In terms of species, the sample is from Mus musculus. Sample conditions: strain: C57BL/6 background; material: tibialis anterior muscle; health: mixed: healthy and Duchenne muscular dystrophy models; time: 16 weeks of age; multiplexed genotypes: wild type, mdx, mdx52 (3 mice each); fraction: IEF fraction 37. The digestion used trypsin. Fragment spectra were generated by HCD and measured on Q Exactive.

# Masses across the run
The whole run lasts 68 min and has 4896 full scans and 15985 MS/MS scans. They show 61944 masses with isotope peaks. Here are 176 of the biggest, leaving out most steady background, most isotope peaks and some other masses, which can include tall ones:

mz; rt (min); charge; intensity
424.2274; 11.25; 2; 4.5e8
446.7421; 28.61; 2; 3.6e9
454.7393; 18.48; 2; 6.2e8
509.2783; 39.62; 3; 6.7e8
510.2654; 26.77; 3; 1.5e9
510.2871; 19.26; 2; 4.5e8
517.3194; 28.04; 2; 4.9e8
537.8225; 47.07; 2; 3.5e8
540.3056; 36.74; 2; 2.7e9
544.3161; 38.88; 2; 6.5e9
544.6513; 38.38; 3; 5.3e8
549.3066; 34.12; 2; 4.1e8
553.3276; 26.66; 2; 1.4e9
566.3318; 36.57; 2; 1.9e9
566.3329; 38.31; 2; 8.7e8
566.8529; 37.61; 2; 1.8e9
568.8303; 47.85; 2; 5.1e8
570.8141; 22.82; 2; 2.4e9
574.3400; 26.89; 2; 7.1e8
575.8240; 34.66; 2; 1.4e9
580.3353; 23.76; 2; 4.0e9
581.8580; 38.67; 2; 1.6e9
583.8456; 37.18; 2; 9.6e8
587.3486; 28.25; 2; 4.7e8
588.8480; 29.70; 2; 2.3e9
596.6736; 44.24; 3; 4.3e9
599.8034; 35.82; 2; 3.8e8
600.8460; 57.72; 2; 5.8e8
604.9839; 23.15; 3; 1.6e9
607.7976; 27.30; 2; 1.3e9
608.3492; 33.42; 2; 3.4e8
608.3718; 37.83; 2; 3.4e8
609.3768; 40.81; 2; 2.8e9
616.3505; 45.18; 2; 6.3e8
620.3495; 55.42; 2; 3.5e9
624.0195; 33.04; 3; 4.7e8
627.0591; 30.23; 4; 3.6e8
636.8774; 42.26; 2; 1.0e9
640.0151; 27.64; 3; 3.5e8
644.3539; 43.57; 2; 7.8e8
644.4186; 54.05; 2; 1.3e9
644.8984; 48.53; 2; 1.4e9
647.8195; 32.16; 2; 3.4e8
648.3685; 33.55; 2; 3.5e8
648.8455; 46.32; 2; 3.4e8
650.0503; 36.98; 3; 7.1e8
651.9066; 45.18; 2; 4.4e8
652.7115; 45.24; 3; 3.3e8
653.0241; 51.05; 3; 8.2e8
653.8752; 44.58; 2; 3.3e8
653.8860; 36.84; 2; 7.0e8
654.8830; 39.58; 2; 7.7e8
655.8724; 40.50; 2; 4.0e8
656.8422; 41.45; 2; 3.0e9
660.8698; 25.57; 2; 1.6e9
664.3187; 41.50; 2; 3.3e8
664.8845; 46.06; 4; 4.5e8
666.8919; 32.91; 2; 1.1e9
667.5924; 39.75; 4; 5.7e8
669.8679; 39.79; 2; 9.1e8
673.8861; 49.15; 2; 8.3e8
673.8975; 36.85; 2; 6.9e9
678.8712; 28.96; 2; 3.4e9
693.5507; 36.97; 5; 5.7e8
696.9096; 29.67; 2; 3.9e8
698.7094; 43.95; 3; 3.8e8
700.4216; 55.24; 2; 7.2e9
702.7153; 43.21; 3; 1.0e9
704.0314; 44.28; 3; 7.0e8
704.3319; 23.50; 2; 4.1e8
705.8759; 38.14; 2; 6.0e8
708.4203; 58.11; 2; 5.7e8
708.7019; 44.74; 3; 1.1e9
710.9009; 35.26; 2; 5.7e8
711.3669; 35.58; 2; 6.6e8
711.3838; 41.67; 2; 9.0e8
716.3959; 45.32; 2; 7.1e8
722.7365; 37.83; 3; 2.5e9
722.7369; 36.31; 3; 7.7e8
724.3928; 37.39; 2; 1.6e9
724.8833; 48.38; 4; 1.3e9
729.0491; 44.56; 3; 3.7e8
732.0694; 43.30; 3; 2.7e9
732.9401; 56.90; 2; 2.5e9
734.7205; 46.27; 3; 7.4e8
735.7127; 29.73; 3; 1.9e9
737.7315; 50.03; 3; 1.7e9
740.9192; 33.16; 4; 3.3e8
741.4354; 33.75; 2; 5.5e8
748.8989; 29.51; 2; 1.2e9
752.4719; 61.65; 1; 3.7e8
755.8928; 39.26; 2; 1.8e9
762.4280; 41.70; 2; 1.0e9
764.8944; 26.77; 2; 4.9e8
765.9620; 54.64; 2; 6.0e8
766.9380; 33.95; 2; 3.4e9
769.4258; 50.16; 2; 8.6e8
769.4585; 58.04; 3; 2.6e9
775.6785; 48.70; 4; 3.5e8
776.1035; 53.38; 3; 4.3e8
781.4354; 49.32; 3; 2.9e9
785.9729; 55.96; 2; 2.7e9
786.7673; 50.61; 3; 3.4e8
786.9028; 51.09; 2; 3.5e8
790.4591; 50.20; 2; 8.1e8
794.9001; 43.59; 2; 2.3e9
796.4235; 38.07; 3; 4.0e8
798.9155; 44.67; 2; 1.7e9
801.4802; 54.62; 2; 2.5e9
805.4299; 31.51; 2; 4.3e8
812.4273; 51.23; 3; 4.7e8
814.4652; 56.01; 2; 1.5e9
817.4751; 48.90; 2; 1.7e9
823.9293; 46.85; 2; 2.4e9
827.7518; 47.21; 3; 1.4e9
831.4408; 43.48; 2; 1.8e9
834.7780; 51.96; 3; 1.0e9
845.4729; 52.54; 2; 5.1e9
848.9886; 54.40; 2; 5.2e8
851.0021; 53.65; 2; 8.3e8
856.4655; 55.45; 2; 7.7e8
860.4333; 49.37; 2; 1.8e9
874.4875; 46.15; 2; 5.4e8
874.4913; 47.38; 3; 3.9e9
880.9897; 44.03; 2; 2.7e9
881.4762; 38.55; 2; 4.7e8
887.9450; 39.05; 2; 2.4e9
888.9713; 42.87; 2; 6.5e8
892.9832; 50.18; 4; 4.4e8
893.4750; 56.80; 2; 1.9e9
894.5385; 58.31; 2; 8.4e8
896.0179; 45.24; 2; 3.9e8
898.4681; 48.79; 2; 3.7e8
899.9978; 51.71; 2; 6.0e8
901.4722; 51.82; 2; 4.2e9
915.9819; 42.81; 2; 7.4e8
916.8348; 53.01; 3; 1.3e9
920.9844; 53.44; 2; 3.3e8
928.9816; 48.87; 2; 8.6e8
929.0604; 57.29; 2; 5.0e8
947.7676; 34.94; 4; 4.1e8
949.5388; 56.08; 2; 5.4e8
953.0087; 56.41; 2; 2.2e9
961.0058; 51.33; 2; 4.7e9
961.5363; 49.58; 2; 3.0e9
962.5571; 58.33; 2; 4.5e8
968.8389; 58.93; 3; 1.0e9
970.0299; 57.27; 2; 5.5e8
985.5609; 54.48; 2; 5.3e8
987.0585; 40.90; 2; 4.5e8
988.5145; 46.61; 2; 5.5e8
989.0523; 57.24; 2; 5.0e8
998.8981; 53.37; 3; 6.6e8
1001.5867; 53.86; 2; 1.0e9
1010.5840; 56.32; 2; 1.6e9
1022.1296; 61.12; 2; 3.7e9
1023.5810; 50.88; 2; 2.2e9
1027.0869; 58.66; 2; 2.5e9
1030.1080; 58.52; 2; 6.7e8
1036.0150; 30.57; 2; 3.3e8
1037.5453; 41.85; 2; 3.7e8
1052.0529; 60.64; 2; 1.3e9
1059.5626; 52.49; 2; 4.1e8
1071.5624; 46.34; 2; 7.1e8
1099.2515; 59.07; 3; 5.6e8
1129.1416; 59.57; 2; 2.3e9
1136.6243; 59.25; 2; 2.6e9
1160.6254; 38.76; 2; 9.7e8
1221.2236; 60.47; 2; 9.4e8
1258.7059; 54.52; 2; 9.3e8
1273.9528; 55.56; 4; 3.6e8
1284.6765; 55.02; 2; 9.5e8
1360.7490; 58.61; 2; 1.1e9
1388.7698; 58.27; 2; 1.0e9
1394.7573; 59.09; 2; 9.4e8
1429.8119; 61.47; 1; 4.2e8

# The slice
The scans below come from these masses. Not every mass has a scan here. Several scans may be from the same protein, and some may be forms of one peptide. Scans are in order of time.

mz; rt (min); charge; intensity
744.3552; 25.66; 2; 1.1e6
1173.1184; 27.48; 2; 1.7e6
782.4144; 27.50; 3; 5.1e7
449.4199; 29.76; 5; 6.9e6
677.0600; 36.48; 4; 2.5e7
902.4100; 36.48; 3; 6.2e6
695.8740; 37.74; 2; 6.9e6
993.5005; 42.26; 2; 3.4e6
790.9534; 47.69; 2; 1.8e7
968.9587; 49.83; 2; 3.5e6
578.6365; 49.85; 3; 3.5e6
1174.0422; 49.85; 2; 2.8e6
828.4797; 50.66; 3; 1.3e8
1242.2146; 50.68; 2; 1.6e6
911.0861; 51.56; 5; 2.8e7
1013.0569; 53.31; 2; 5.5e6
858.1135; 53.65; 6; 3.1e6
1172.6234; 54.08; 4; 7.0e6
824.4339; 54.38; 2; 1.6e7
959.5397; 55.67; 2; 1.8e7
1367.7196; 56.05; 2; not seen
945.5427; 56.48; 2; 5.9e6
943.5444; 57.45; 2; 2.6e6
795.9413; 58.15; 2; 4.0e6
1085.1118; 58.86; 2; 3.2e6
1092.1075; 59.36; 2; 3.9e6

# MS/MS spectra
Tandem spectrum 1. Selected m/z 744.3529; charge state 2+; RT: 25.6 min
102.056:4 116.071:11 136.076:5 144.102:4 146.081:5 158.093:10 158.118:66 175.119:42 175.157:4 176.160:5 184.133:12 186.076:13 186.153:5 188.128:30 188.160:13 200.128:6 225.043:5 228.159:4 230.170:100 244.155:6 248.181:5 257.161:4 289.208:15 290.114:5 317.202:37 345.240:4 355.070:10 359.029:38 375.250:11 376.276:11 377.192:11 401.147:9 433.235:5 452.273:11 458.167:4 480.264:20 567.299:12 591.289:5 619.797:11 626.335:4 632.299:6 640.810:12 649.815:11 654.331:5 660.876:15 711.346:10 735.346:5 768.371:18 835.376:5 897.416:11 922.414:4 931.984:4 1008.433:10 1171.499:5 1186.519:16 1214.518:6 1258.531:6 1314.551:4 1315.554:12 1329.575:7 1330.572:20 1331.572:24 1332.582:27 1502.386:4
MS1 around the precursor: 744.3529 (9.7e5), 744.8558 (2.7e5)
Possible identities: {"(tmt)-SYSSGGED(-h2o)GYVR": 0.85}
From: Eukaryotic translation initiation factor 3 subunit I (Eif3i, Q9QZD9)
Fragment matches: 230.170 -> cleaved tag; 175.119 -> y1; 317.202 -> b1; 480.264 -> b2; 768.371 -> b6; 1186.519 -> a10; 289.208 -> a1; 567.299 -> b3; 897.416 -> b7; 452.273 -> a2; 1008.433 -> y10; 158.093 -> y1-NH3; 711.346 -> b5; 1214.518 -> b10; 1171.499 -> y11; 136.076 -> Imm-Y; 654.331 -> b4; 591.289 -> y5; 735.346 -> precursor-H2O²⁺; 626.335 -> a4; 257.161 -> y2-NH3; 102.056 -> Imm-E

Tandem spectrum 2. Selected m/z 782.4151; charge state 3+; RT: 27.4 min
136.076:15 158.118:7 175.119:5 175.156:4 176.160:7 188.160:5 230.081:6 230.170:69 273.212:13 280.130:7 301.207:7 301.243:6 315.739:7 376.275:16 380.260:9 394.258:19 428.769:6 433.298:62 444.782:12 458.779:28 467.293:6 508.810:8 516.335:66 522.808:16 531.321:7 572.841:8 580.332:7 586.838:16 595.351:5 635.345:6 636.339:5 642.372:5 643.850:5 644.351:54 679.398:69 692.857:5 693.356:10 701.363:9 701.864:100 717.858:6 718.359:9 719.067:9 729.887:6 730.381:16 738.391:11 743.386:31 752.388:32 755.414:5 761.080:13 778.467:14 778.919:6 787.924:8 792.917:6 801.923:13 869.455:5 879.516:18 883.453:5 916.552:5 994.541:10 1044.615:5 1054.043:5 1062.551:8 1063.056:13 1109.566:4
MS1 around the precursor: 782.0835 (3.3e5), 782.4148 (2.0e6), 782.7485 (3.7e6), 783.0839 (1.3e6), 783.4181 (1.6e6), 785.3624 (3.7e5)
Possible identities: {"(tmt)-AK(tmt)EEQQDDTVYM(ox)GK(tmt)": 0.99}
From: Dynactin subunit 1 (Dctn1, O08788)
Fragment matches: 701.864 -> b8²⁺; 230.170 -> cleaved tag; 679.398 -> y4-CH4SO; 516.335 -> y3-CH4SO; 433.298 -> y2; 644.351 -> b7²⁺; 752.388 -> b9²⁺; 458.779 -> b4²⁺; 394.258 -> b3²⁺; 879.516 -> y6-CH4SO; 522.808 -> b5²⁺; 376.275 -> y1; 586.838 -> b6²⁺; 136.076 -> Imm-Y; 778.467 -> y5-CH4SO; 801.923 -> b10²⁺; 761.080 -> precursor-CH4SO³⁺; 273.212 -> a1; 693.356 -> b8-NH3²⁺; 994.541 -> y7-CH4SO; 580.332 -> y3; 301.207 -> b1; 792.917 -> b10-H2O²⁺; 635.345 -> b7-H2O²⁺; 692.857 -> b8-H2O²⁺; 1044.615 -> b5; 883.453 -> b11²⁺; 916.552 -> b4; 1109.566 -> y8-CH4SO

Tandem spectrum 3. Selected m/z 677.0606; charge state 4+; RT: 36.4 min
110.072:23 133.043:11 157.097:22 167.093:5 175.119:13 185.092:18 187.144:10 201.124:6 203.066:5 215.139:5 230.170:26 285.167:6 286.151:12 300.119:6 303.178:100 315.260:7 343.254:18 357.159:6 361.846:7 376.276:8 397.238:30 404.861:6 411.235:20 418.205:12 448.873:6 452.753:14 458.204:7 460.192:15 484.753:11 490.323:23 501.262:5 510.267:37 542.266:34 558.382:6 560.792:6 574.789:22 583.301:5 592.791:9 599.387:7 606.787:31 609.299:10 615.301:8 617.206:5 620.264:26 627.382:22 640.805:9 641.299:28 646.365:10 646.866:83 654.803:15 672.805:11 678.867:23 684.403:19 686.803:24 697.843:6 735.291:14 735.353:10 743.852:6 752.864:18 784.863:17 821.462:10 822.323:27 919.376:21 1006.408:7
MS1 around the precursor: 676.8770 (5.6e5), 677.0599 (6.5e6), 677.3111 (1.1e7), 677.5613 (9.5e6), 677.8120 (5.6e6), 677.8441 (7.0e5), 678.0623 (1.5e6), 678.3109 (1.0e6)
Possible identities: {"(tmt)-LFHGHM(ox)DEC(cam)LTISPSDSDDQR": 0.99}
From: Ryanodine receptor 1 (Ryr1, E9PZQ0)
Fragment matches: 303.178 -> y2; 542.266 -> b7²⁺; 606.787 -> b8²⁺; 822.323 -> y7; 230.170 -> cleaved tag; 620.264 -> y5; 686.803 -> b9²⁺; 490.323 -> b2; 110.072 -> Imm-H; 157.097 -> int SP-CO; 627.382 -> b3; 919.376 -> y8; 411.235 -> b5²⁺; 684.403 -> b4; 343.254 -> b1; 185.092 -> int SP; 784.863 -> b11-H2O²⁺; 460.192 -> y8²⁺; 735.291 -> y6; 175.119 -> y1; 286.151 -> y2-NH3; 418.205 -> y3; 672.805 -> precursor-NH3⁴⁺; 484.753 -> b6²⁺; 133.043 -> Imm-C(cam); 821.462 -> b5; 187.144 -> int LT-CO; 599.387 -> a3; 458.204 -> b9³⁺; 1006.408 -> y9; 315.260 -> a1; 361.846 -> b7³⁺; 201.124 -> int IS; 404.861 -> b8³⁺; 285.167 -> y2-H2O; 300.119 -> int PSD; 203.066 -> int SD; 215.139 -> int LT; 617.206 -> int PSDSDD

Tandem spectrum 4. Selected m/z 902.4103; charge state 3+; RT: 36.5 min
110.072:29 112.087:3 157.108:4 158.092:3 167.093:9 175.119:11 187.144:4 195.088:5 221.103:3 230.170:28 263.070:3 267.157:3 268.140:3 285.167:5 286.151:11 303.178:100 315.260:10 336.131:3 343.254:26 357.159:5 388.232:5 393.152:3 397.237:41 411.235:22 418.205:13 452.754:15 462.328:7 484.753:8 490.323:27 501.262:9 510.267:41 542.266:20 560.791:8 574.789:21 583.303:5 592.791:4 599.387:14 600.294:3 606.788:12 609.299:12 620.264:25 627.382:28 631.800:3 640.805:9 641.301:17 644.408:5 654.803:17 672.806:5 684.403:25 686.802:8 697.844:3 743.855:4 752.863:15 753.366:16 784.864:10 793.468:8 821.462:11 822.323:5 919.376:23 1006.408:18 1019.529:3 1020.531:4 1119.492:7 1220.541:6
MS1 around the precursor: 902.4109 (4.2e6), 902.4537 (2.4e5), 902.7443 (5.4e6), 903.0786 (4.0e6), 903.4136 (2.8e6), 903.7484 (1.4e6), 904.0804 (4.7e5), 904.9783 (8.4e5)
The same neutral mass as scan 3, at another charge and at about the same time. The peaks in common include scan 3's b9²⁺, y1, y2, y3, y5, y7, y8 and y9.
Possible identities: {"(tmt)-LFHGHM(ox)DEC(cam)LTISPSDSDDQR": 0.99}
From: Ryanodine receptor 1 (Ryr1, E9PZQ0)
Fragment matches: 303.178 -> y2; 110.072 -> Imm-H; 230.170 -> cleaved tag; 627.382 -> b3; 490.323 -> b2; 343.254 -> b1; 684.403 -> b4; 620.264 -> y5; 919.376 -> y8; 411.235 -> b5²⁺; 542.266 -> b7²⁺; 1006.408 -> y9; 599.387 -> a3; 418.205 -> y3; 606.788 -> b8²⁺; 175.119 -> y1; 821.462 -> b5; 286.151 -> y2-NH3; 315.260 -> a1; 784.864 -> b11-H2O²⁺; 167.093 -> int HG-CO; 484.753 -> b6²⁺; 793.468 -> a5; 686.802 -> b9²⁺; 462.328 -> a2; 1119.492 -> y10; 1220.541 -> y11; 195.088 -> int HG; 285.167 -> y2-H2O; 822.323 -> y7; 1020.531 -> b7-CH4SO iso1; 157.108 -> y1-H2O; 158.092 -> y1-NH3; 1019.529 -> b7-CH4SO; 263.070 -> int M(ox)D; 112.087 -> Imm-R-NH3

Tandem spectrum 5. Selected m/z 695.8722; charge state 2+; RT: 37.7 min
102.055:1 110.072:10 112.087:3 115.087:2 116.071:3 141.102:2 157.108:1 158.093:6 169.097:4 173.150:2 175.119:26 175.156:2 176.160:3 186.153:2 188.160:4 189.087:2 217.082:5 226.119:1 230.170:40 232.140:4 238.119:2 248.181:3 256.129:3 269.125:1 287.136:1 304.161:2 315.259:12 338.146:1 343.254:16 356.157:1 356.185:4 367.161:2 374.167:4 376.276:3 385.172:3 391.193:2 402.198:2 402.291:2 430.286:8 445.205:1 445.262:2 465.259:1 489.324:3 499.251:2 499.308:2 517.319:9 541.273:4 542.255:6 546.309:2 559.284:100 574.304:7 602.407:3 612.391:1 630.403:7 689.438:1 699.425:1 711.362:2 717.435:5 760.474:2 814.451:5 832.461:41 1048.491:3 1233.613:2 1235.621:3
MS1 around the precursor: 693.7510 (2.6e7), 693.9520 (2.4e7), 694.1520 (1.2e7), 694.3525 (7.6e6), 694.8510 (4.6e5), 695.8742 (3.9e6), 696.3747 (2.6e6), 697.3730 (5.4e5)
Possible identities: {"(tmt)-LSSLSDPASER": 0.99}
From: Isoform 2 of Sorbin and SH3 domain-containing protein 1 (Sorbs1, Q62417-2) (or a close relative)
Fragment matches: 559.284 -> y5; 832.461 -> b6; 230.170 -> cleaved tag; 175.119 -> y1; 343.254 -> b1; 315.259 -> a1; 517.319 -> b3; 430.286 -> b2; 630.403 -> b4; 542.255 -> y5-NH3; 158.093 -> y1-NH3; 717.435 -> b5; 217.082 -> int SE; 814.451 -> b6-H2O; 541.273 -> y5-H2O; 169.097 -> int PA; 374.167 -> y3-NH3; 256.129 -> int PAS; 385.172 -> int PASE; 602.407 -> a4; 112.087 -> Imm-R-NH3; 489.324 -> a3; 1048.491 -> y10; 304.161 -> y2; 499.308 -> b3-H2O; 141.102 -> int PA-CO; 402.291 -> a2; 238.119 -> int PAS-H2O; 189.087 -> int SE-CO; 391.193 -> y3; 102.055 -> Imm-E; 612.391 -> b4-H2O; 699.425 -> b5-H2O; 689.438 -> a5; 445.205 -> y4-NH3; 157.108 -> y1-H2O; 287.136 -> y2-NH3

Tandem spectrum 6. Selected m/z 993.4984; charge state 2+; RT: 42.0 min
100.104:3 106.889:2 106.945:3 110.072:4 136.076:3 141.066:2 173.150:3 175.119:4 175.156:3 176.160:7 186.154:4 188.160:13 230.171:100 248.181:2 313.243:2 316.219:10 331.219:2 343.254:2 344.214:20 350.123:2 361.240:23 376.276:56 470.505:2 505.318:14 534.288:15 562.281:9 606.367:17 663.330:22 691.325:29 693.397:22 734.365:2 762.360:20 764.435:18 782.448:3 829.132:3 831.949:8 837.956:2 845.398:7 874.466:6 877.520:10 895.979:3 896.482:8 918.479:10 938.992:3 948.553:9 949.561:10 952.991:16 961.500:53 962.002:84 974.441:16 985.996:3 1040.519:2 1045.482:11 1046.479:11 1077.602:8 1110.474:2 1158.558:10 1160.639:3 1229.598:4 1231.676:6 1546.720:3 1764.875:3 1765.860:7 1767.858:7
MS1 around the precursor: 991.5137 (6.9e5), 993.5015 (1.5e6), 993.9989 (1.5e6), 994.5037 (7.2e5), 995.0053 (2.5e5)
Possible identities: {"(tmt)-NW(diox)EAM(ox)EALASTEK(tmt)": 0.90}
From: Kinectin (Ktn1, Q61595)
Fragment matches: 230.171 -> cleaved tag; 962.002 -> precursor-CH4SO²⁺ iso1; 376.276 -> y1; 961.500 -> precursor-CH4SO²⁺; 691.325 -> b3; 663.330 -> a3; 693.397 -> y4; 344.214 -> b1; 762.360 -> b4; 764.435 -> y5; 606.367 -> y3; 974.441 -> b6-CH4SO; 534.288 -> a2; 505.318 -> y2; 1046.479 -> b7-CH4SO iso1; 1045.482 -> b7-CH4SO; 877.520 -> y6; 316.219 -> a1; 1158.558 -> b8-CH4SO; 949.561 -> y7 iso1; 948.553 -> y7; 562.281 -> b2; 1077.602 -> y8; 845.398 -> b5-CH4SO; 1231.676 -> y10-CH4SO; 1229.598 -> b9-CH4SO; 1160.639 -> y9-CH4SO; 1546.720 -> b12-CH4SO; 734.365 -> a4

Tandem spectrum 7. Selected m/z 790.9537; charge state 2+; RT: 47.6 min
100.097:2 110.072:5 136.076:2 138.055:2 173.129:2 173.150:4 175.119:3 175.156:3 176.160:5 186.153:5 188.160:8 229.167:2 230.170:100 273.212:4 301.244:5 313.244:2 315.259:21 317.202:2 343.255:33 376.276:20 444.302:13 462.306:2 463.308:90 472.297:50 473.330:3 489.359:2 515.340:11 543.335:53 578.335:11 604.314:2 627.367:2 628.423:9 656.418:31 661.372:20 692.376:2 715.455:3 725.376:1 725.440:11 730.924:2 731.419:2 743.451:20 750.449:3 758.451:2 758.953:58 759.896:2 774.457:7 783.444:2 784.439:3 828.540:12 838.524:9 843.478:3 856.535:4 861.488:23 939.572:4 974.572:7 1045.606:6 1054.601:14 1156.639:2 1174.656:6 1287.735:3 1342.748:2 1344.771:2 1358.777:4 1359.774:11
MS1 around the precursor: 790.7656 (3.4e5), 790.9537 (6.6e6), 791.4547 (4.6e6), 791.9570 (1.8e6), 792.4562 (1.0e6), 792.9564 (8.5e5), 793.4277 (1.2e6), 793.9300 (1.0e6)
Possible identities: {"(tmt)-LEAISIM(ox)DSK(tmt)": 0.99}
From: Valine--tRNA ligase (Vars1, Q9Z1Q9)
Fragment matches: 230.170 -> cleaved tag; 463.308 -> y2; 758.953 -> precursor-CH4SO²⁺; 543.335 -> b3; 472.297 -> b2; 343.255 -> b1; 656.418 -> b4; 861.488 -> y6-CH4SO; 315.259 -> a1; 661.372 -> y4-CH4SO; 743.451 -> b5; 376.276 -> y1; 1054.601 -> b8-CH4SO; 444.302 -> a2; 828.540 -> a6; 578.335 -> y3; 515.340 -> a3; 725.440 -> b5-H2O; 628.423 -> a4; 838.524 -> b6-H2O; 974.572 -> y7-CH4SO; 774.457 -> y5-CH4SO; 1045.606 -> y8-CH4SO; 1174.656 -> y9-CH4SO; 856.535 -> b6; 939.572 -> b7-CH4SO; 715.455 -> a5; 725.376 -> y4

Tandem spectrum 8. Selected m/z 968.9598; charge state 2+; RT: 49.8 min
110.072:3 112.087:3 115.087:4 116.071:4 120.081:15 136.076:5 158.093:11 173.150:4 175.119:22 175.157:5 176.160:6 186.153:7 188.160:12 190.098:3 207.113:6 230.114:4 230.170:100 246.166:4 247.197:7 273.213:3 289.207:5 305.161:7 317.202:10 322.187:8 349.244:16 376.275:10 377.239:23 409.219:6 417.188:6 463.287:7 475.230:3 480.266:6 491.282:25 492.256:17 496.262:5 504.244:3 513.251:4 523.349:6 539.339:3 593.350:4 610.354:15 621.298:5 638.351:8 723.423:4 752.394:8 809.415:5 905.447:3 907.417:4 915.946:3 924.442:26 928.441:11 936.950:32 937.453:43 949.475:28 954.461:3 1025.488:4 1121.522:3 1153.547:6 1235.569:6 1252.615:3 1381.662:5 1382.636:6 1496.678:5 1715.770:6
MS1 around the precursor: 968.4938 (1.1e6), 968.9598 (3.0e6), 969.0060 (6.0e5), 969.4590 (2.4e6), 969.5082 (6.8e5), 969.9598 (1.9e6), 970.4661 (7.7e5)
Possible identities: {"(tmt)-FNFNGDTQVEM(ox)SFR": 0.99}
From: Isoform 2 of Sorbin and SH3 domain-containing protein 1 (Sorbs1, Q62417-2) (or a close relative)
Fragment matches: 230.170 -> cleaved tag; 949.475 -> y8-CH4SO; 924.442 -> b6; 491.282 -> b2; 377.239 -> b1; 175.119 -> y1; 492.256 -> y4-CH4SO; 349.244 -> a1; 120.081 -> Imm-F; 610.354 -> a3; 158.093 -> y1-NH3; 322.187 -> y2; 638.351 -> b3; 752.394 -> b4; 305.161 -> y2-NH3; 463.287 -> a2; 1153.547 -> b8; 409.219 -> y3; 1235.569 -> y11-CH4SO; 1382.636 -> y12-CH4SO; 809.415 -> b5; 621.298 -> y5-CH4SO; 1381.662 -> b10; 1496.678 -> y13-CH4SO; 907.417 -> b6-NH3; 1025.488 -> b7; 1121.522 -> y10-CH4SO; 1252.615 -> b9; 112.087 -> Imm-R-NH3

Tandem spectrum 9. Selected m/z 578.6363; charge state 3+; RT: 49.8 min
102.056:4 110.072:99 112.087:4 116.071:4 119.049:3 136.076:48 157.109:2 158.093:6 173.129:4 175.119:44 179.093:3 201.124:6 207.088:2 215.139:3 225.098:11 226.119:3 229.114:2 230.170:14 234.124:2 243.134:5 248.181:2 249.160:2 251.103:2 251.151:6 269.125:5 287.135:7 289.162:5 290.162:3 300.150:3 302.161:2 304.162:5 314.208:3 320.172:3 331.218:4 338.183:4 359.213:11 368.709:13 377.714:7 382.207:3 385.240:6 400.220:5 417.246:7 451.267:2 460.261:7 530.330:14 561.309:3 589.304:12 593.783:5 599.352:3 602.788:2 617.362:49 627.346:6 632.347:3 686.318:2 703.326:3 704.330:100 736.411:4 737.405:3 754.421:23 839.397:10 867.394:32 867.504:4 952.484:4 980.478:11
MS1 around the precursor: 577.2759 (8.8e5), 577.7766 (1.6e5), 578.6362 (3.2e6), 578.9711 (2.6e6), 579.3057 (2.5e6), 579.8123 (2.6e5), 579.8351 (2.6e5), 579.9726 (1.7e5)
Possible identities: {"(tmt)-ETEDYLHSLLER": 0.99}
From: Consortin (Cnst, Q8CBC4)
Fragment matches: 704.330 -> b4; 110.072 -> Imm-H; 617.362 -> y5; 136.076 -> Imm-Y; 175.119 -> y1; 867.394 -> b5; 754.421 -> y6; 530.330 -> y4; 230.170 -> cleaved tag; 368.709 -> y6-H2O²⁺; 589.304 -> b3; 359.213 -> b1; 980.478 -> b6; 225.098 -> int HS; 839.397 -> a5; 460.261 -> b2; 377.714 -> y6²⁺; 417.246 -> y3; 287.135 -> y2-NH3; 201.124 -> int SL; 158.093 -> y1-NH3; 251.151 -> int LH; 400.220 -> y3-NH3; 243.134 -> int LE; 304.162 -> y2; 593.783 -> b8-H2O²⁺; 102.056 -> Imm-E; 173.129 -> int SL-CO; 736.411 -> y6-H2O; 112.087 -> Imm-R-NH3; 331.218 -> a1; 952.484 -> a6; 338.183 -> int LHS; 867.504 -> y7; 314.208 -> int SLL; 599.352 -> y5-H2O; 561.309 -> a3; 215.139 -> int LE-CO; 320.172 -> int LHS-H2O; 451.267 -> int LHSL; 686.318 -> b4-H2O; 602.788 -> b8²⁺; 157.109 -> y1-H2O; 207.088 -> int HS-H2O

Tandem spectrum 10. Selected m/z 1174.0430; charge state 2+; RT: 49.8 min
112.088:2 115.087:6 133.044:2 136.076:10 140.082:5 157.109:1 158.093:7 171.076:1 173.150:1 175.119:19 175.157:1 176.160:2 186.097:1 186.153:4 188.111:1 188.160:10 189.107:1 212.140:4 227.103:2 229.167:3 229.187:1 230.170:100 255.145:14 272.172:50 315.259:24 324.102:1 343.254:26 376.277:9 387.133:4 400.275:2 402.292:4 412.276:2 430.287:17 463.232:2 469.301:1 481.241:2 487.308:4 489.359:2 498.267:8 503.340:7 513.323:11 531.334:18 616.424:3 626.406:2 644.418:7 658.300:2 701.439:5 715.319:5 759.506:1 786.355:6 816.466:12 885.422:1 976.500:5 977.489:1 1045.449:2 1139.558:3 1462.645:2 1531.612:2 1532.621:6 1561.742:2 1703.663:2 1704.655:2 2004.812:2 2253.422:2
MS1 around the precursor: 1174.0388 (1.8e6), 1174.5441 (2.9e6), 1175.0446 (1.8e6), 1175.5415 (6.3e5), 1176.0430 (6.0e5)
Possible identities: {"(tmt)-ISTLGDC(cam)YYC(cam)VAGC(cam)PEPR": 0.99}
From: Adenylate cyclase type 9 (Adcy9, P51830)
Fragment matches: 230.170 -> cleaved tag; 272.172 -> y2; 343.254 -> b1; 315.259 -> a1; 175.119 -> y1; 531.334 -> b3; 430.287 -> b2; 255.145 -> y2-NH3; 816.466 -> b6; 513.323 -> b3-H2O; 136.076 -> Imm-Y; 498.267 -> y4; 503.340 -> a3; 644.418 -> b4; 158.093 -> y1-NH3; 786.355 -> y7; 715.319 -> y6; 701.439 -> b5; 976.500 -> b7; 387.133 -> int C(cam)PE; 402.292 -> a2; 1139.558 -> b8; 616.424 -> a4; 227.103 -> int PE; 1704.655 -> y14 iso1; 133.044 -> Imm-C(cam); 112.088 -> Imm-R-NH3; 1531.612 -> y12; 626.406 -> b4-H2O; 2004.812 -> y17; 658.300 -> y5; 481.241 -> y4-NH3; 412.276 -> b2-H2O; 1045.449 -> y9; 1462.645 -> b10; 1703.663 -> y14; 157.109 -> y1-H2O; 885.422 -> y8; 324.102 -> int C(cam)Y

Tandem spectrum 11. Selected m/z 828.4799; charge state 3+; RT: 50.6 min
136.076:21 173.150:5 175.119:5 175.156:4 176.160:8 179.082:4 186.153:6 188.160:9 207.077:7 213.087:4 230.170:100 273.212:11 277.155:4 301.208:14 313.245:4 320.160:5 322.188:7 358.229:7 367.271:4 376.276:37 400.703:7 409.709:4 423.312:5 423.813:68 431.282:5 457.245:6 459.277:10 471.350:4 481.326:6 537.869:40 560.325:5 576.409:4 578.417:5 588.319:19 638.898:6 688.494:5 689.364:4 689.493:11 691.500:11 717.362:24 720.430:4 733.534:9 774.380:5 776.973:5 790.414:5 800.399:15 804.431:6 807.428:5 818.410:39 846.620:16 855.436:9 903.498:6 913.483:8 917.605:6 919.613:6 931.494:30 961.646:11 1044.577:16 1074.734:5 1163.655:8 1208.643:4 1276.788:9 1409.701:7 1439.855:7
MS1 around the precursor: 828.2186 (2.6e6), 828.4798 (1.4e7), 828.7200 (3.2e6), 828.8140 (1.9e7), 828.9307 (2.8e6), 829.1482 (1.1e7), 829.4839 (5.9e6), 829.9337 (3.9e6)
Possible identities: {"(tmt)-AGTEETILYSDIDLK(tmt)K(tmt)": 0.99}
From: Omega-amidase NIT2 (Nit2, Q9JHW2)
Fragment matches: 230.170 -> cleaved tag; 423.813 -> y3²⁺; 537.869 -> y5²⁺; 818.410 -> b6; 376.276 -> y1; 931.494 -> b7; 717.362 -> b5; 136.076 -> Imm-Y; 588.319 -> b4; 846.620 -> y3; 1044.577 -> b8; 800.399 -> b6-H2O; 301.208 -> b1; 273.212 -> a1; 961.646 -> y4; 459.277 -> b3; 733.534 -> y2; 1276.788 -> y7; 913.483 -> b7-H2O; 1409.701 -> b11; 1439.855 -> y8; 358.229 -> b2; 481.326 -> y4²⁺; 903.498 -> a7; 638.898 -> y7²⁺; 1074.734 -> y5; 776.973 -> y9²⁺; 560.325 -> a4; 790.414 -> a6; 431.282 -> a3; 720.430 -> y8²⁺; 471.350 -> int LK(tmt); 689.364 -> a5; 367.271 -> y2²⁺; 277.155 -> int LY

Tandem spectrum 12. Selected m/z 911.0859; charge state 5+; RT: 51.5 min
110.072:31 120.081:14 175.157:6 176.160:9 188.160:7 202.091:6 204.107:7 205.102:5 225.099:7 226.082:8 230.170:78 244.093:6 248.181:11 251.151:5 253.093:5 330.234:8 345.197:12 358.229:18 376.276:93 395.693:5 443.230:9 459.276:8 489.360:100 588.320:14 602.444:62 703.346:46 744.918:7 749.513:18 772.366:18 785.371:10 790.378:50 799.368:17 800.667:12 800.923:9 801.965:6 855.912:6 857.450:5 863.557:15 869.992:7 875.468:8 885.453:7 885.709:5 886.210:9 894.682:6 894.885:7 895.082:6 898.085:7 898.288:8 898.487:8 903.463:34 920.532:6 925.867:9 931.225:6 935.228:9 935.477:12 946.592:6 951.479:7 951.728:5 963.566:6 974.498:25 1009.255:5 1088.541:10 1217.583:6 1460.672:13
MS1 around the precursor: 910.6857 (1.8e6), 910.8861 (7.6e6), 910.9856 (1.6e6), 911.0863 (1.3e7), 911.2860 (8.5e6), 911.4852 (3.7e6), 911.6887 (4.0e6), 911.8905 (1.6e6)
Possible identities: {"(tmt)-QTEDSLANEQDHLASK(tmt)EEELK(tmt)DVQNM(ox)NFLLK(tmt) at M+2": 0.95}
From: Kinectin (Ktn1, Q61595)
Fragment matches: 489.360 -> y2; 376.276 -> y1; 230.170 -> cleaved tag; 602.444 -> y3; 790.378 -> b5; 703.346 -> b4; 903.463 -> b6; 110.072 -> Imm-H; 974.498 -> b7; 358.229 -> b1; 772.366 -> b5-H2O; 749.513 -> y4; 799.368 -> b12²⁺; 863.557 -> y5; 588.320 -> b3; 120.081 -> Imm-F; 1460.672 -> b11; 1088.541 -> b8; 226.082 -> int NE-H2O; 459.276 -> b2; 330.234 -> a1; 875.468 -> a6; 885.453 -> b6-H2O; 225.099 -> int DH-CO; 1217.583 -> b9; 244.093 -> int NE; 946.592 -> y6-CH4SO; 855.912 -> b13²⁺; 251.151 -> int HL; 253.093 -> int DH

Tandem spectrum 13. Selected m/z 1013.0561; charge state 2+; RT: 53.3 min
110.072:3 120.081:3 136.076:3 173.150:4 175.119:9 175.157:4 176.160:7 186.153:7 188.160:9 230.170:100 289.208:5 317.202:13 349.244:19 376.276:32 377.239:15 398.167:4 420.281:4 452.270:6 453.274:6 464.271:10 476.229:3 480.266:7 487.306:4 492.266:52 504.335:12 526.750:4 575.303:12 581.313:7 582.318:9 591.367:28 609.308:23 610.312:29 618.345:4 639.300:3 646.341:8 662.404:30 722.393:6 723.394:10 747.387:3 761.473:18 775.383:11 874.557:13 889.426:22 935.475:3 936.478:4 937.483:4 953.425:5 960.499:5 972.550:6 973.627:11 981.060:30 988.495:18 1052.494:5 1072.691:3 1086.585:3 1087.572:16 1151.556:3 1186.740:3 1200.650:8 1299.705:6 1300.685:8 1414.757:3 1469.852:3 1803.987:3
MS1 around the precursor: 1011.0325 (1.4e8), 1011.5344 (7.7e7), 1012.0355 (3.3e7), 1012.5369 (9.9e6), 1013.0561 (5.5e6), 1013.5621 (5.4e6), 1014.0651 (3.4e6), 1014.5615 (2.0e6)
Possible identities: {"(tmt)-FDM(ox)AENVVIVASQK(tmt)": 0.99}
From: E3 ubiquitin-protein ligase HUWE1 (Huwe1, Q7TMY8)
Fragment matches: 230.170 -> cleaved tag; 492.266 -> b2; 376.276 -> y1; 981.060 -> precursor-CH4SO²⁺; 662.404 -> y4; 591.367 -> y3; 889.426 -> b6-CH4SO; 349.244 -> a1; 988.495 -> b7-CH4SO; 761.473 -> y5; 377.239 -> b1; 874.557 -> y6; 504.335 -> y2; 575.303 -> b3-CH4SO; 973.627 -> y7; 775.383 -> b5-CH4SO; 464.271 -> a2; 1200.650 -> b9-CH4SO; 646.341 -> b4-CH4SO; 1052.494 -> b7; 953.425 -> b6; 1186.740 -> y9; 120.081 -> Imm-F; 639.300 -> b3; 1072.691 -> y8; 1469.852 -> y12-CH4SO; 1151.556 -> b8

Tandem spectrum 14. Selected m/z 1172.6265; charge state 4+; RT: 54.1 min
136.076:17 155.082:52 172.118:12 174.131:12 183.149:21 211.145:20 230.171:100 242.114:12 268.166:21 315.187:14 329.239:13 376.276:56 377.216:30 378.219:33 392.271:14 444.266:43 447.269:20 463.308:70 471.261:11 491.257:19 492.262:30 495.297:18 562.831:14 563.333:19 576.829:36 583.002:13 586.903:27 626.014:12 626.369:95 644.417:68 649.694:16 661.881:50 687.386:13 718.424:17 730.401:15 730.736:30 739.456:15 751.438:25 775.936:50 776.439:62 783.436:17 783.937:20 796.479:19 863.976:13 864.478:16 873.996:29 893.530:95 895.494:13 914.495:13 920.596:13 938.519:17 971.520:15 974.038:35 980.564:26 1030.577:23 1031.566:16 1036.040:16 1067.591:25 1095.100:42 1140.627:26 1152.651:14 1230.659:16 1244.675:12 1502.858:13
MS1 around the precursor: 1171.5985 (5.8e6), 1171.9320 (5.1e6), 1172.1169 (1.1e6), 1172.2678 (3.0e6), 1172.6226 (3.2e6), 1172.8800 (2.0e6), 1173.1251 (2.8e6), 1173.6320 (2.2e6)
Possible identities: {"(tmt)-K(tmt)K(tmt)LDDQSEDEALELEGPLIMP(ox)GSGSIYSSPGLYSK(tmt) at M+1": 0.65, "(tmt)-K(tmt)K(tmt)LDDQSEDEALELEGPLIM(ox)PGSGSIYSSPGLYSK(tmt) at M+1": 0.25}
The site of the modification is ambiguous.
From: Fermitin family homolog 2 (Fermt2, Q8CIB5)
Fragment matches, assuming the first: 230.171 -> cleaved tag; 626.369 -> y3; 893.530 -> y6; 463.308 -> y2; 644.417 -> b5²⁺; 376.276 -> y1; 155.082 -> int GP; 1095.100 -> b13²⁺; 974.038 -> b11²⁺; 730.736 -> b13³⁺ iso1; 873.996 -> b9²⁺; 586.903 -> b4²⁺; 980.564 -> y7; 1067.591 -> y8; 1030.577 -> b12²⁺; 268.166 -> int GPL; 183.149 -> int PL-CO; 447.269 -> y6²⁺; 211.145 -> int PL; 796.479 -> y5; 136.076 -> Imm-Y; 938.519 -> b10²⁺; 1230.659 -> y9; 649.694 -> b11³⁺; 739.456 -> y4; 730.401 -> b13³⁺; 687.386 -> b12³⁺; 583.002 -> b9³⁺; 626.014 -> b10³⁺; 1244.675 -> b16²⁺; 242.114 -> int SPG; 471.261 -> int LIMP(ox)

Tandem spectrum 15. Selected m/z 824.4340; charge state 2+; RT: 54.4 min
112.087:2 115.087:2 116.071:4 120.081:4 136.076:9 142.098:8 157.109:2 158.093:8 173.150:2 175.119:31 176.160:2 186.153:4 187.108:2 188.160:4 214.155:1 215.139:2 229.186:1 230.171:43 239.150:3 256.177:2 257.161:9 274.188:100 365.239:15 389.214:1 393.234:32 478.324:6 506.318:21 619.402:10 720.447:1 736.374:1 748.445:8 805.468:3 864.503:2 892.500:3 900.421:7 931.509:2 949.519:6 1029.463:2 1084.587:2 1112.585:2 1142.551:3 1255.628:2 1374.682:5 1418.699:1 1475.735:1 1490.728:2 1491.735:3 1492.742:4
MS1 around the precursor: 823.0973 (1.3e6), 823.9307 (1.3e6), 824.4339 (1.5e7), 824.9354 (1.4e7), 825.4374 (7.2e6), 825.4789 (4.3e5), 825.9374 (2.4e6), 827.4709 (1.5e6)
Possible identities: {"(tmt)-YILEGSGYFDVR": 0.99}
From: Acireductone dioxygenase (Adi1, Q99JT9)
Fragment matches: 274.188 -> y2; 230.171 -> cleaved tag; 393.234 -> b1; 175.119 -> y1; 506.318 -> b2; 365.239 -> a1; 619.402 -> b3; 136.076 -> Imm-Y; 257.161 -> y2-NH3; 748.445 -> b4; 158.093 -> y1-NH3; 900.421 -> y8; 478.324 -> a2; 949.519 -> b7; 1374.682 -> b10; 120.081 -> Imm-F; 1142.551 -> y10; 892.500 -> b6; 805.468 -> b5; 1112.585 -> b8; 1255.628 -> y11; 1029.463 -> y9; 112.087 -> Imm-R-NH3; 864.503 -> a6; 1084.587 -> a8; 931.509 -> b7-H2O; 157.109 -> y1-H2O; 256.177 -> y2-H2O; 720.447 -> a4; 389.214 -> y3

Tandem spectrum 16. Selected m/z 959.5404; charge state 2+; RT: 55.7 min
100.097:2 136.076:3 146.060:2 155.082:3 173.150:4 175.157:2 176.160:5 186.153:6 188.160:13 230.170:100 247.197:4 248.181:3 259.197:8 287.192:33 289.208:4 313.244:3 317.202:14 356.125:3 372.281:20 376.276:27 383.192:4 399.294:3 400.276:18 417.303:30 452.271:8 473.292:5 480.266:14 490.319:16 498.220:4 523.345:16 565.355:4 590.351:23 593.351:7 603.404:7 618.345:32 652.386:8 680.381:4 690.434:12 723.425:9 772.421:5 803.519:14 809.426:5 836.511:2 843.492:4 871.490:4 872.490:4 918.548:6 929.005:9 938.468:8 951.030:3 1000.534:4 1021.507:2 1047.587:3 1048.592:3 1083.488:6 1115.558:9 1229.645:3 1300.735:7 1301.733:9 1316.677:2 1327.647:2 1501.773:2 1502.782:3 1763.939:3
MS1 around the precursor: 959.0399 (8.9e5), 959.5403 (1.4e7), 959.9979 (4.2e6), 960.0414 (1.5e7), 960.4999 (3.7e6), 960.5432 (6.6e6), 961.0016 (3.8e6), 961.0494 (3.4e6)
Possible identities: {"(tmt)-GLW(diox)PGVEDLSLNK(tmt)": 0.90}
From: Lysophospholipid acyltransferase 5 (Lpcat3, Q91V01)
Fragment matches: 230.170 -> cleaved tag; 287.192 -> b1; 618.345 -> b3; 376.276 -> y1; 590.351 -> a3; 372.281 -> a2; 400.276 -> b2; 490.319 -> y2; 803.519 -> y5; 690.434 -> y4; 1301.733 -> y10 iso1; 1115.558 -> b8; 259.197 -> a1; 1300.735 -> y10; 603.404 -> y3; 918.548 -> y6; 772.421 -> b5; 473.292 -> y2-NH3; 383.192 -> int PGVE; 843.492 -> a6; 498.220 -> int PGVED; 872.490 -> b6 iso1; 1000.534 -> b7; 871.490 -> b6; 951.030 -> precursor-NH3²⁺; 1048.592 -> y7 iso1; 1502.782 -> y11-NH3 iso1; 1047.587 -> y7; 155.082 -> int PG; 1501.773 -> y11-NH3

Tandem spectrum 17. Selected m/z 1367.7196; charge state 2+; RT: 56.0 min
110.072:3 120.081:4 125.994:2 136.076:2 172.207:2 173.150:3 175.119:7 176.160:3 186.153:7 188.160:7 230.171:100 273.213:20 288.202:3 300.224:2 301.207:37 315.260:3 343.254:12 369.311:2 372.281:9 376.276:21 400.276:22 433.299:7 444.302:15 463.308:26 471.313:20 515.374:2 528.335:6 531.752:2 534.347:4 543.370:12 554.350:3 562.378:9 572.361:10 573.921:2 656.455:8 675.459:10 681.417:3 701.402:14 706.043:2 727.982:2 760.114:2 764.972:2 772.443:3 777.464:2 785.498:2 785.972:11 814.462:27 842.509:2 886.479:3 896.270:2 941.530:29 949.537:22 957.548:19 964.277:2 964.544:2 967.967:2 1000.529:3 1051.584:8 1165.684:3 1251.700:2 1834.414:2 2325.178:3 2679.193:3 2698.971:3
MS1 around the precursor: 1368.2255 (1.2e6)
Possible identities: {"(tmt)-AVATEANNSTFFSISSSDLVSK(tmt) at M+1": 0.98}
From: Vacuolar protein sorting-associated protein 4B (Vps4b, P46467)
Fragment matches: 230.171 -> cleaved tag; 301.207 -> b1; 463.308 -> y2; 400.276 -> b2; 376.276 -> y1; 273.213 -> a1; 471.313 -> b3; 701.402 -> b5; 572.361 -> b4; 675.459 -> y4; 562.378 -> y3; 372.281 -> a2; 1051.584 -> y8; 120.081 -> Imm-F; 554.350 -> b4-H2O; 1000.529 -> b8; 772.443 -> b6; 886.479 -> b7; 964.544 -> y7; 1251.700 -> y10

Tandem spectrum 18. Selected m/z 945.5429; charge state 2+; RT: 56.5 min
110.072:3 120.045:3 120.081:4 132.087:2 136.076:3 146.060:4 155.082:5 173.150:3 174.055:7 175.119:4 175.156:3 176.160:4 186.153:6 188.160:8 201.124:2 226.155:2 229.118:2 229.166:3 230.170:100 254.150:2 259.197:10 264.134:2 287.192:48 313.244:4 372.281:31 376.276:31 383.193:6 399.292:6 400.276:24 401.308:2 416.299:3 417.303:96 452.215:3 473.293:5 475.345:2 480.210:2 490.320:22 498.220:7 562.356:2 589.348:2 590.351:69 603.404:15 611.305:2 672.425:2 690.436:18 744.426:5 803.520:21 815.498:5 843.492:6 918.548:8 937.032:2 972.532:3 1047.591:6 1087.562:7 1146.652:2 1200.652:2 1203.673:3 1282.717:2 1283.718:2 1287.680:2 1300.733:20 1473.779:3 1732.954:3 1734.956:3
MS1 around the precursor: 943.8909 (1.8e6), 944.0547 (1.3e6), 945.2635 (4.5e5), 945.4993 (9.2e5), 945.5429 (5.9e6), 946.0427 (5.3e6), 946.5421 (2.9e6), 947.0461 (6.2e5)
Relative to scan 16, the neutral mass is about 27.99 Da lighter. The peaks in common include that scan's y1, y2, y3, y4, y5, y6, y7 and y10. Shifted by that mass: that scan's b3 to 590.351, b5 to 744.426, b6 to 843.492, b7 to 972.532, b8 to 1087.562.
Possible identities: {"(tmt)-GLW(kyn)PGVEDLSLNK(tmt)": 0.90}
From: Lysophospholipid acyltransferase 5 (Lpcat3, Q91V01)
Fragment matches: 230.170 -> cleaved tag; 590.351 -> b3; 287.192 -> b1; 376.276 -> y1; 372.281 -> a2; 400.276 -> b2; 490.320 -> y2; 803.520 -> y5; 1300.733 -> y10; 690.436 -> y4; 603.404 -> y3; 259.197 -> a1; 918.548 -> y6; 1087.562 -> b8; 498.220 -> int PGVED; 1047.591 -> y7; 843.492 -> b6; 383.193 -> int PGVE; 815.498 -> a6; 155.082 -> int PG; 473.293 -> y2-NH3; 744.426 -> b5; 1203.673 -> y9; 972.532 -> b7; 1473.779 -> y11-NH3; 1283.718 -> y10-H2O iso1; 937.032 -> precursor-NH3²⁺; 201.124 -> int LS; 672.425 -> y4-H2O; 1287.680 -> b10; 1200.652 -> b9; 1282.717 -> y10-H2O; 562.356 -> a3; 254.150 -> int PGV; 1146.652 -> y8; 229.118 -> int VE; 611.305 -> int PGVEDL

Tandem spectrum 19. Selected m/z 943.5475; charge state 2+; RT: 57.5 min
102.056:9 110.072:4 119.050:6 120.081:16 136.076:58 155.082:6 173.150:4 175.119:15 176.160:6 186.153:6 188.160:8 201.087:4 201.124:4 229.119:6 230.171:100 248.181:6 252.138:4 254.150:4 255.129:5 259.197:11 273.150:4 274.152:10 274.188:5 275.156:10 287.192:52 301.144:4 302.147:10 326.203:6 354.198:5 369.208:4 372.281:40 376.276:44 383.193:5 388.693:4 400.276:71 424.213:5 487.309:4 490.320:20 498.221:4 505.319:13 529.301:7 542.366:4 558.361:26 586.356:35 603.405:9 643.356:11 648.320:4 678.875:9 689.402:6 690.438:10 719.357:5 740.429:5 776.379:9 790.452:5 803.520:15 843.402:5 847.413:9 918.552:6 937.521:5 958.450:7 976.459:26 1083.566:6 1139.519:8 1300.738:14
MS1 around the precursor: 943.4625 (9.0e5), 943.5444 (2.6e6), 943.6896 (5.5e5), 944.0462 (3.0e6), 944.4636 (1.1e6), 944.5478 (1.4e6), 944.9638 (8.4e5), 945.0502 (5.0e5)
Against scan 18, the neutral mass is about 3.99 Da lighter. The peaks in common include that scan's b2, y1, y2, y3, y4, y5, y6 and y10. Shifted by that mass: scan 18's b3 to 586.356, b5 to 740.429, b8 to 1083.566.
Possible identities: {"(tmt)-GLWPGVEDLSLNK(tmt)": 0.99}
From: Lysophospholipid acyltransferase 5 (Lpcat3, Q91V01)
Fragment matches: 230.171 -> cleaved tag; 400.276 -> b2; 287.192 -> b1; 376.276 -> y1; 372.281 -> a2; 586.356 -> b3; 558.361 -> a3; 490.320 -> y2; 803.520 -> y5; 1300.738 -> y10; 259.197 -> a1; 690.438 -> y4; 102.056 -> Imm-E; 603.405 -> y3; 918.552 -> y6; 229.119 -> int VE; 1083.566 -> b8; 155.082 -> int PG; 740.429 -> b5; 383.193 -> int PGVE; 498.221 -> int PGVED; 201.124 -> int LS; 254.150 -> int PGV

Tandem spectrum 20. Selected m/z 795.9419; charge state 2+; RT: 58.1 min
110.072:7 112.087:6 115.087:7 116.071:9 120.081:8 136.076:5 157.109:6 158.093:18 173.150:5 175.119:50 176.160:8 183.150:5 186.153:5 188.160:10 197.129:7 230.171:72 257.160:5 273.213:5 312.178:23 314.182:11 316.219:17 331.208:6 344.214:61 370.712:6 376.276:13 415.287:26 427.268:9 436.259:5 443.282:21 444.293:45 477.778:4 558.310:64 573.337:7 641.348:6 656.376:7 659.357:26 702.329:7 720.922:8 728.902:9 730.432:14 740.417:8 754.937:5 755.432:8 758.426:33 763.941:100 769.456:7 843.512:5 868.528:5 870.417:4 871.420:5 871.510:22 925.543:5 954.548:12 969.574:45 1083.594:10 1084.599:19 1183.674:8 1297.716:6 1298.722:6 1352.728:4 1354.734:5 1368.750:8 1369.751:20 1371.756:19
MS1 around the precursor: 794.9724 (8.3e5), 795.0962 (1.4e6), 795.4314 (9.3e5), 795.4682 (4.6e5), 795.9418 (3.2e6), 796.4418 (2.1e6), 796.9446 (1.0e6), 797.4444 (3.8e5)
Possible identities: {"(tmt)-NVDTVLM(ox)ELGVR": 0.99}
From: Exocyst complex component 5 (Exoc5, Q3TPX4)
Fragment matches: 763.941 -> precursor-CH4SO²⁺; 230.171 -> cleaved tag; 558.310 -> b3; 344.214 -> b1; 175.119 -> y1; 444.293 -> y4; 969.574 -> y9-CH4SO; 758.426 -> b5; 415.287 -> a2; 659.357 -> b4; 871.510 -> b6; 443.282 -> b2; 1084.599 -> y10-CH4SO; 158.093 -> y1-NH3; 316.219 -> a1; 730.432 -> a5; 954.548 -> b7-CH4SO; 314.182 -> y3-NH3; 1083.594 -> b8-CH4SO; 427.268 -> y4-NH3; 1183.674 -> y11-CH4SO; 740.417 -> b5-H2O; 656.376 -> y6-CH4SO; 573.337 -> y5; 769.456 -> y7-CH4SO; 331.208 -> y3; 112.087 -> Imm-R-NH3; 157.109 -> y1-H2O; 641.348 -> b4-H2O; 868.528 -> y8-CH4SO; 843.512 -> a6; 257.160 -> y2-NH3

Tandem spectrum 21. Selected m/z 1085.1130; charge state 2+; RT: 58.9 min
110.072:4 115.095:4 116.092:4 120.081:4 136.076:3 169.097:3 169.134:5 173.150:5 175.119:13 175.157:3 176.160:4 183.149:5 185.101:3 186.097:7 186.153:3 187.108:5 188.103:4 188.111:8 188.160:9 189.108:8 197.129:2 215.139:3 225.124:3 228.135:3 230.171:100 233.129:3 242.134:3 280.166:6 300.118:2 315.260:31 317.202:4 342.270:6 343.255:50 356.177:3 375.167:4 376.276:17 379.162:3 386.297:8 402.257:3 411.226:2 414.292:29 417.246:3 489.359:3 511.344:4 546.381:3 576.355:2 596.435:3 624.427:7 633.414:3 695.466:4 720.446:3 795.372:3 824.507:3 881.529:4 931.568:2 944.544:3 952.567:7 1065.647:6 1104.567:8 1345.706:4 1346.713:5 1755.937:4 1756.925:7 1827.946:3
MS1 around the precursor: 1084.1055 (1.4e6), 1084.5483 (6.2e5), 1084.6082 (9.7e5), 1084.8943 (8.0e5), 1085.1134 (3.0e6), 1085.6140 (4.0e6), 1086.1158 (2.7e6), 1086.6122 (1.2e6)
Possible identities: {"(tmt)-IAPLAEGALPYNLAELQ(deam)R": 0.95}
From: Electrogenic aspartate/glutamate antiporter SLC25A12, mitochondrial (Slc25a12, Q8BH59)
Fragment matches: 230.171 -> cleaved tag; 343.255 -> b1; 315.260 -> a1; 414.292 -> b2; 175.119 -> y1; 1104.567 -> y9; 386.297 -> a2; 952.567 -> b8; 624.427 -> b4; 1065.647 -> b9; 1346.713 -> y12 iso1; 1345.706 -> y12; 511.344 -> b3; 1755.937 -> y16; 881.529 -> b7; 375.167 -> int PYN; 695.466 -> b5; 417.246 -> y3; 824.507 -> b6; 136.076 -> Imm-Y; 596.435 -> a4; 411.226 -> int PLAE

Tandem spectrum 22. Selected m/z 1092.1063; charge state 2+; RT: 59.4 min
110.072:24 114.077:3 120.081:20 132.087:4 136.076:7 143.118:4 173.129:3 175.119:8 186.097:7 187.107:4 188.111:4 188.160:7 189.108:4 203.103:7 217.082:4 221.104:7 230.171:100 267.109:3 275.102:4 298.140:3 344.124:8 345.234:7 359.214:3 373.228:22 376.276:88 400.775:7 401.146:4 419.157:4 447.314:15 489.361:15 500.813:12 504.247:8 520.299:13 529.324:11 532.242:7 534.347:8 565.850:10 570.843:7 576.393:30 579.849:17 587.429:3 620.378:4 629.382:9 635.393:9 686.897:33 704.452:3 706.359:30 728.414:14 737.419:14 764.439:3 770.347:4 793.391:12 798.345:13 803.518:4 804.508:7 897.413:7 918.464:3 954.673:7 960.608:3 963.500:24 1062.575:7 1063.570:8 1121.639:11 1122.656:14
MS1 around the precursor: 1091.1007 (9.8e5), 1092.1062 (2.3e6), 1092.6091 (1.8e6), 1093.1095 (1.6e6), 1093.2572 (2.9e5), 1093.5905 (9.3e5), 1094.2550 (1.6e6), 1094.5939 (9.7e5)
Possible identities: {"(tmt)-E(me)FADSLGVPFLETSAK(tmt)": 0.90}
From: Ras-related protein Rab-1B (Rab1b, Q9D1G1)
Fragment matches: 230.171 -> cleaved tag; 376.276 -> y1; 686.897 -> y11-H2O²⁺; 706.359 -> b4; 963.500 -> b7; 373.228 -> b1; 120.081 -> Imm-F; 447.314 -> y2; 520.299 -> b2; 793.391 -> b5; 1121.639 -> y8; 635.393 -> y4; 534.347 -> y3; 1063.570 -> b8 iso1; 345.234 -> a1; 1062.575 -> b8; 764.439 -> y5

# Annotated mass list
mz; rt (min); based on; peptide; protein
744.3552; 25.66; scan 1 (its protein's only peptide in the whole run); (tmt)-SYSSGGED(-h2o)GYVR; Eif3i (rests on one peptide)
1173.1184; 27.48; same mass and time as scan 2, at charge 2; (tmt)-AK(tmt)EEQQDDTVYM(ox)GK(tmt); Dctn1
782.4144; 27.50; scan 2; (tmt)-AK(tmt)EEQQDDTVYM(ox)GK(tmt); Dctn1
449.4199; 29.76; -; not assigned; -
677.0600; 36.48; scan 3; (tmt)-LFHGHM(ox)DEC(cam)LTISPSDSDDQR; Ryr1
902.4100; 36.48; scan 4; (tmt)-LFHGHM(ox)DEC(cam)LTISPSDSDDQR; Ryr1
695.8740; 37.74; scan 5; (tmt)-LSSLSDPASER; Sorbs1 (or a close relative)
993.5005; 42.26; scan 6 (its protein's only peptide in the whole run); (tmt)-NW(diox)EAM(ox)EALASTEK(tmt); Ktn1 (rests on one peptide)
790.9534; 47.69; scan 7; (tmt)-LEAISIM(ox)DSK(tmt); Vars1
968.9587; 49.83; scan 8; (tmt)-FNFNGDTQVEM(ox)SFR; Sorbs1 (or a close relative)
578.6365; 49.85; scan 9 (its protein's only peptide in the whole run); (tmt)-ETEDYLHSLLER; Cnst (rests on one peptide)
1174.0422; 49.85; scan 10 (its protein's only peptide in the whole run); (tmt)-ISTLGDC(cam)YYC(cam)VAGC(cam)PEPR; Adcy9 (rests on one peptide)
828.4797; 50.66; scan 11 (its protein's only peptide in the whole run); (tmt)-AGTEETILYSDIDLK(tmt)K(tmt); Nit2 (rests on one peptide)
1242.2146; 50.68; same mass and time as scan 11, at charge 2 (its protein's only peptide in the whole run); (tmt)-AGTEETILYSDIDLK(tmt)K(tmt); Nit2 (rests on one peptide)
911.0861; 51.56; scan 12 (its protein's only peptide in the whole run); (tmt)-QTEDSLANEQDHLASK(tmt)EEELK(tmt)DVQNM(ox)NFLLK(tmt) at M+2; Ktn1 (rests on one peptide)
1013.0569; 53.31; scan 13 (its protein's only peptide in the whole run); (tmt)-FDM(ox)AENVVIVASQK(tmt); Huwe1 (rests on one peptide)
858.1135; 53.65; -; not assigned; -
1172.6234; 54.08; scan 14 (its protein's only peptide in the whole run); (tmt)-K(tmt)K(tmt)LDDQSEDEALELEGPLIMP(ox)GSGSIYSSPGLYSK(tmt) at M+1 (site uncertain); Fermt2 (rests on one peptide)
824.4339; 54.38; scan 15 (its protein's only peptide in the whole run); (tmt)-YILEGSGYFDVR; Adi1 (rests on one peptide)
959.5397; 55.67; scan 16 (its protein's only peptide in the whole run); (tmt)-GLW(diox)PGVEDLSLNK(tmt); Lpcat3 (rests on one peptide)
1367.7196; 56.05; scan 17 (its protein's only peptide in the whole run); (tmt)-AVATEANNSTFFSISSSDLVSK(tmt) at M+1; Vps4b (rests on one peptide)
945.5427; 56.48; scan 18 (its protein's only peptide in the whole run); (tmt)-GLW(kyn)PGVEDLSLNK(tmt); Lpcat3 (rests on one peptide)
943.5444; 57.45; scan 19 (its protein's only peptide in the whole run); (tmt)-GLWPGVEDLSLNK(tmt); Lpcat3 (rests on one peptide)
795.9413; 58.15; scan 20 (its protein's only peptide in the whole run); (tmt)-NVDTVLM(ox)ELGVR; Exoc5 (rests on one peptide)
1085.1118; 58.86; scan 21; (tmt)-IAPLAEGALPYNLAELQ(deam)R; Slc25a12
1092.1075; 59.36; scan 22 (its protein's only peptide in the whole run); (tmt)-E(me)FADSLGVPFLETSAK(tmt); Rab1b (rests on one peptide)

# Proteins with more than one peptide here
- Scans 5 and 8: 2 peptides of Isoform 2 of Sorbin and SH3 domain-containing protein 1 (Sorbs1, Q62417-2). These scans cover residues 160-170 and 582-595 of its 740 residues. Each could also come from a close relative.
- Scans 6 and 12: 2 peptides of Kinectin (Ktn1, Q61595). These scans cover residues 621-651 and 1012-1024 of its 1327 residues.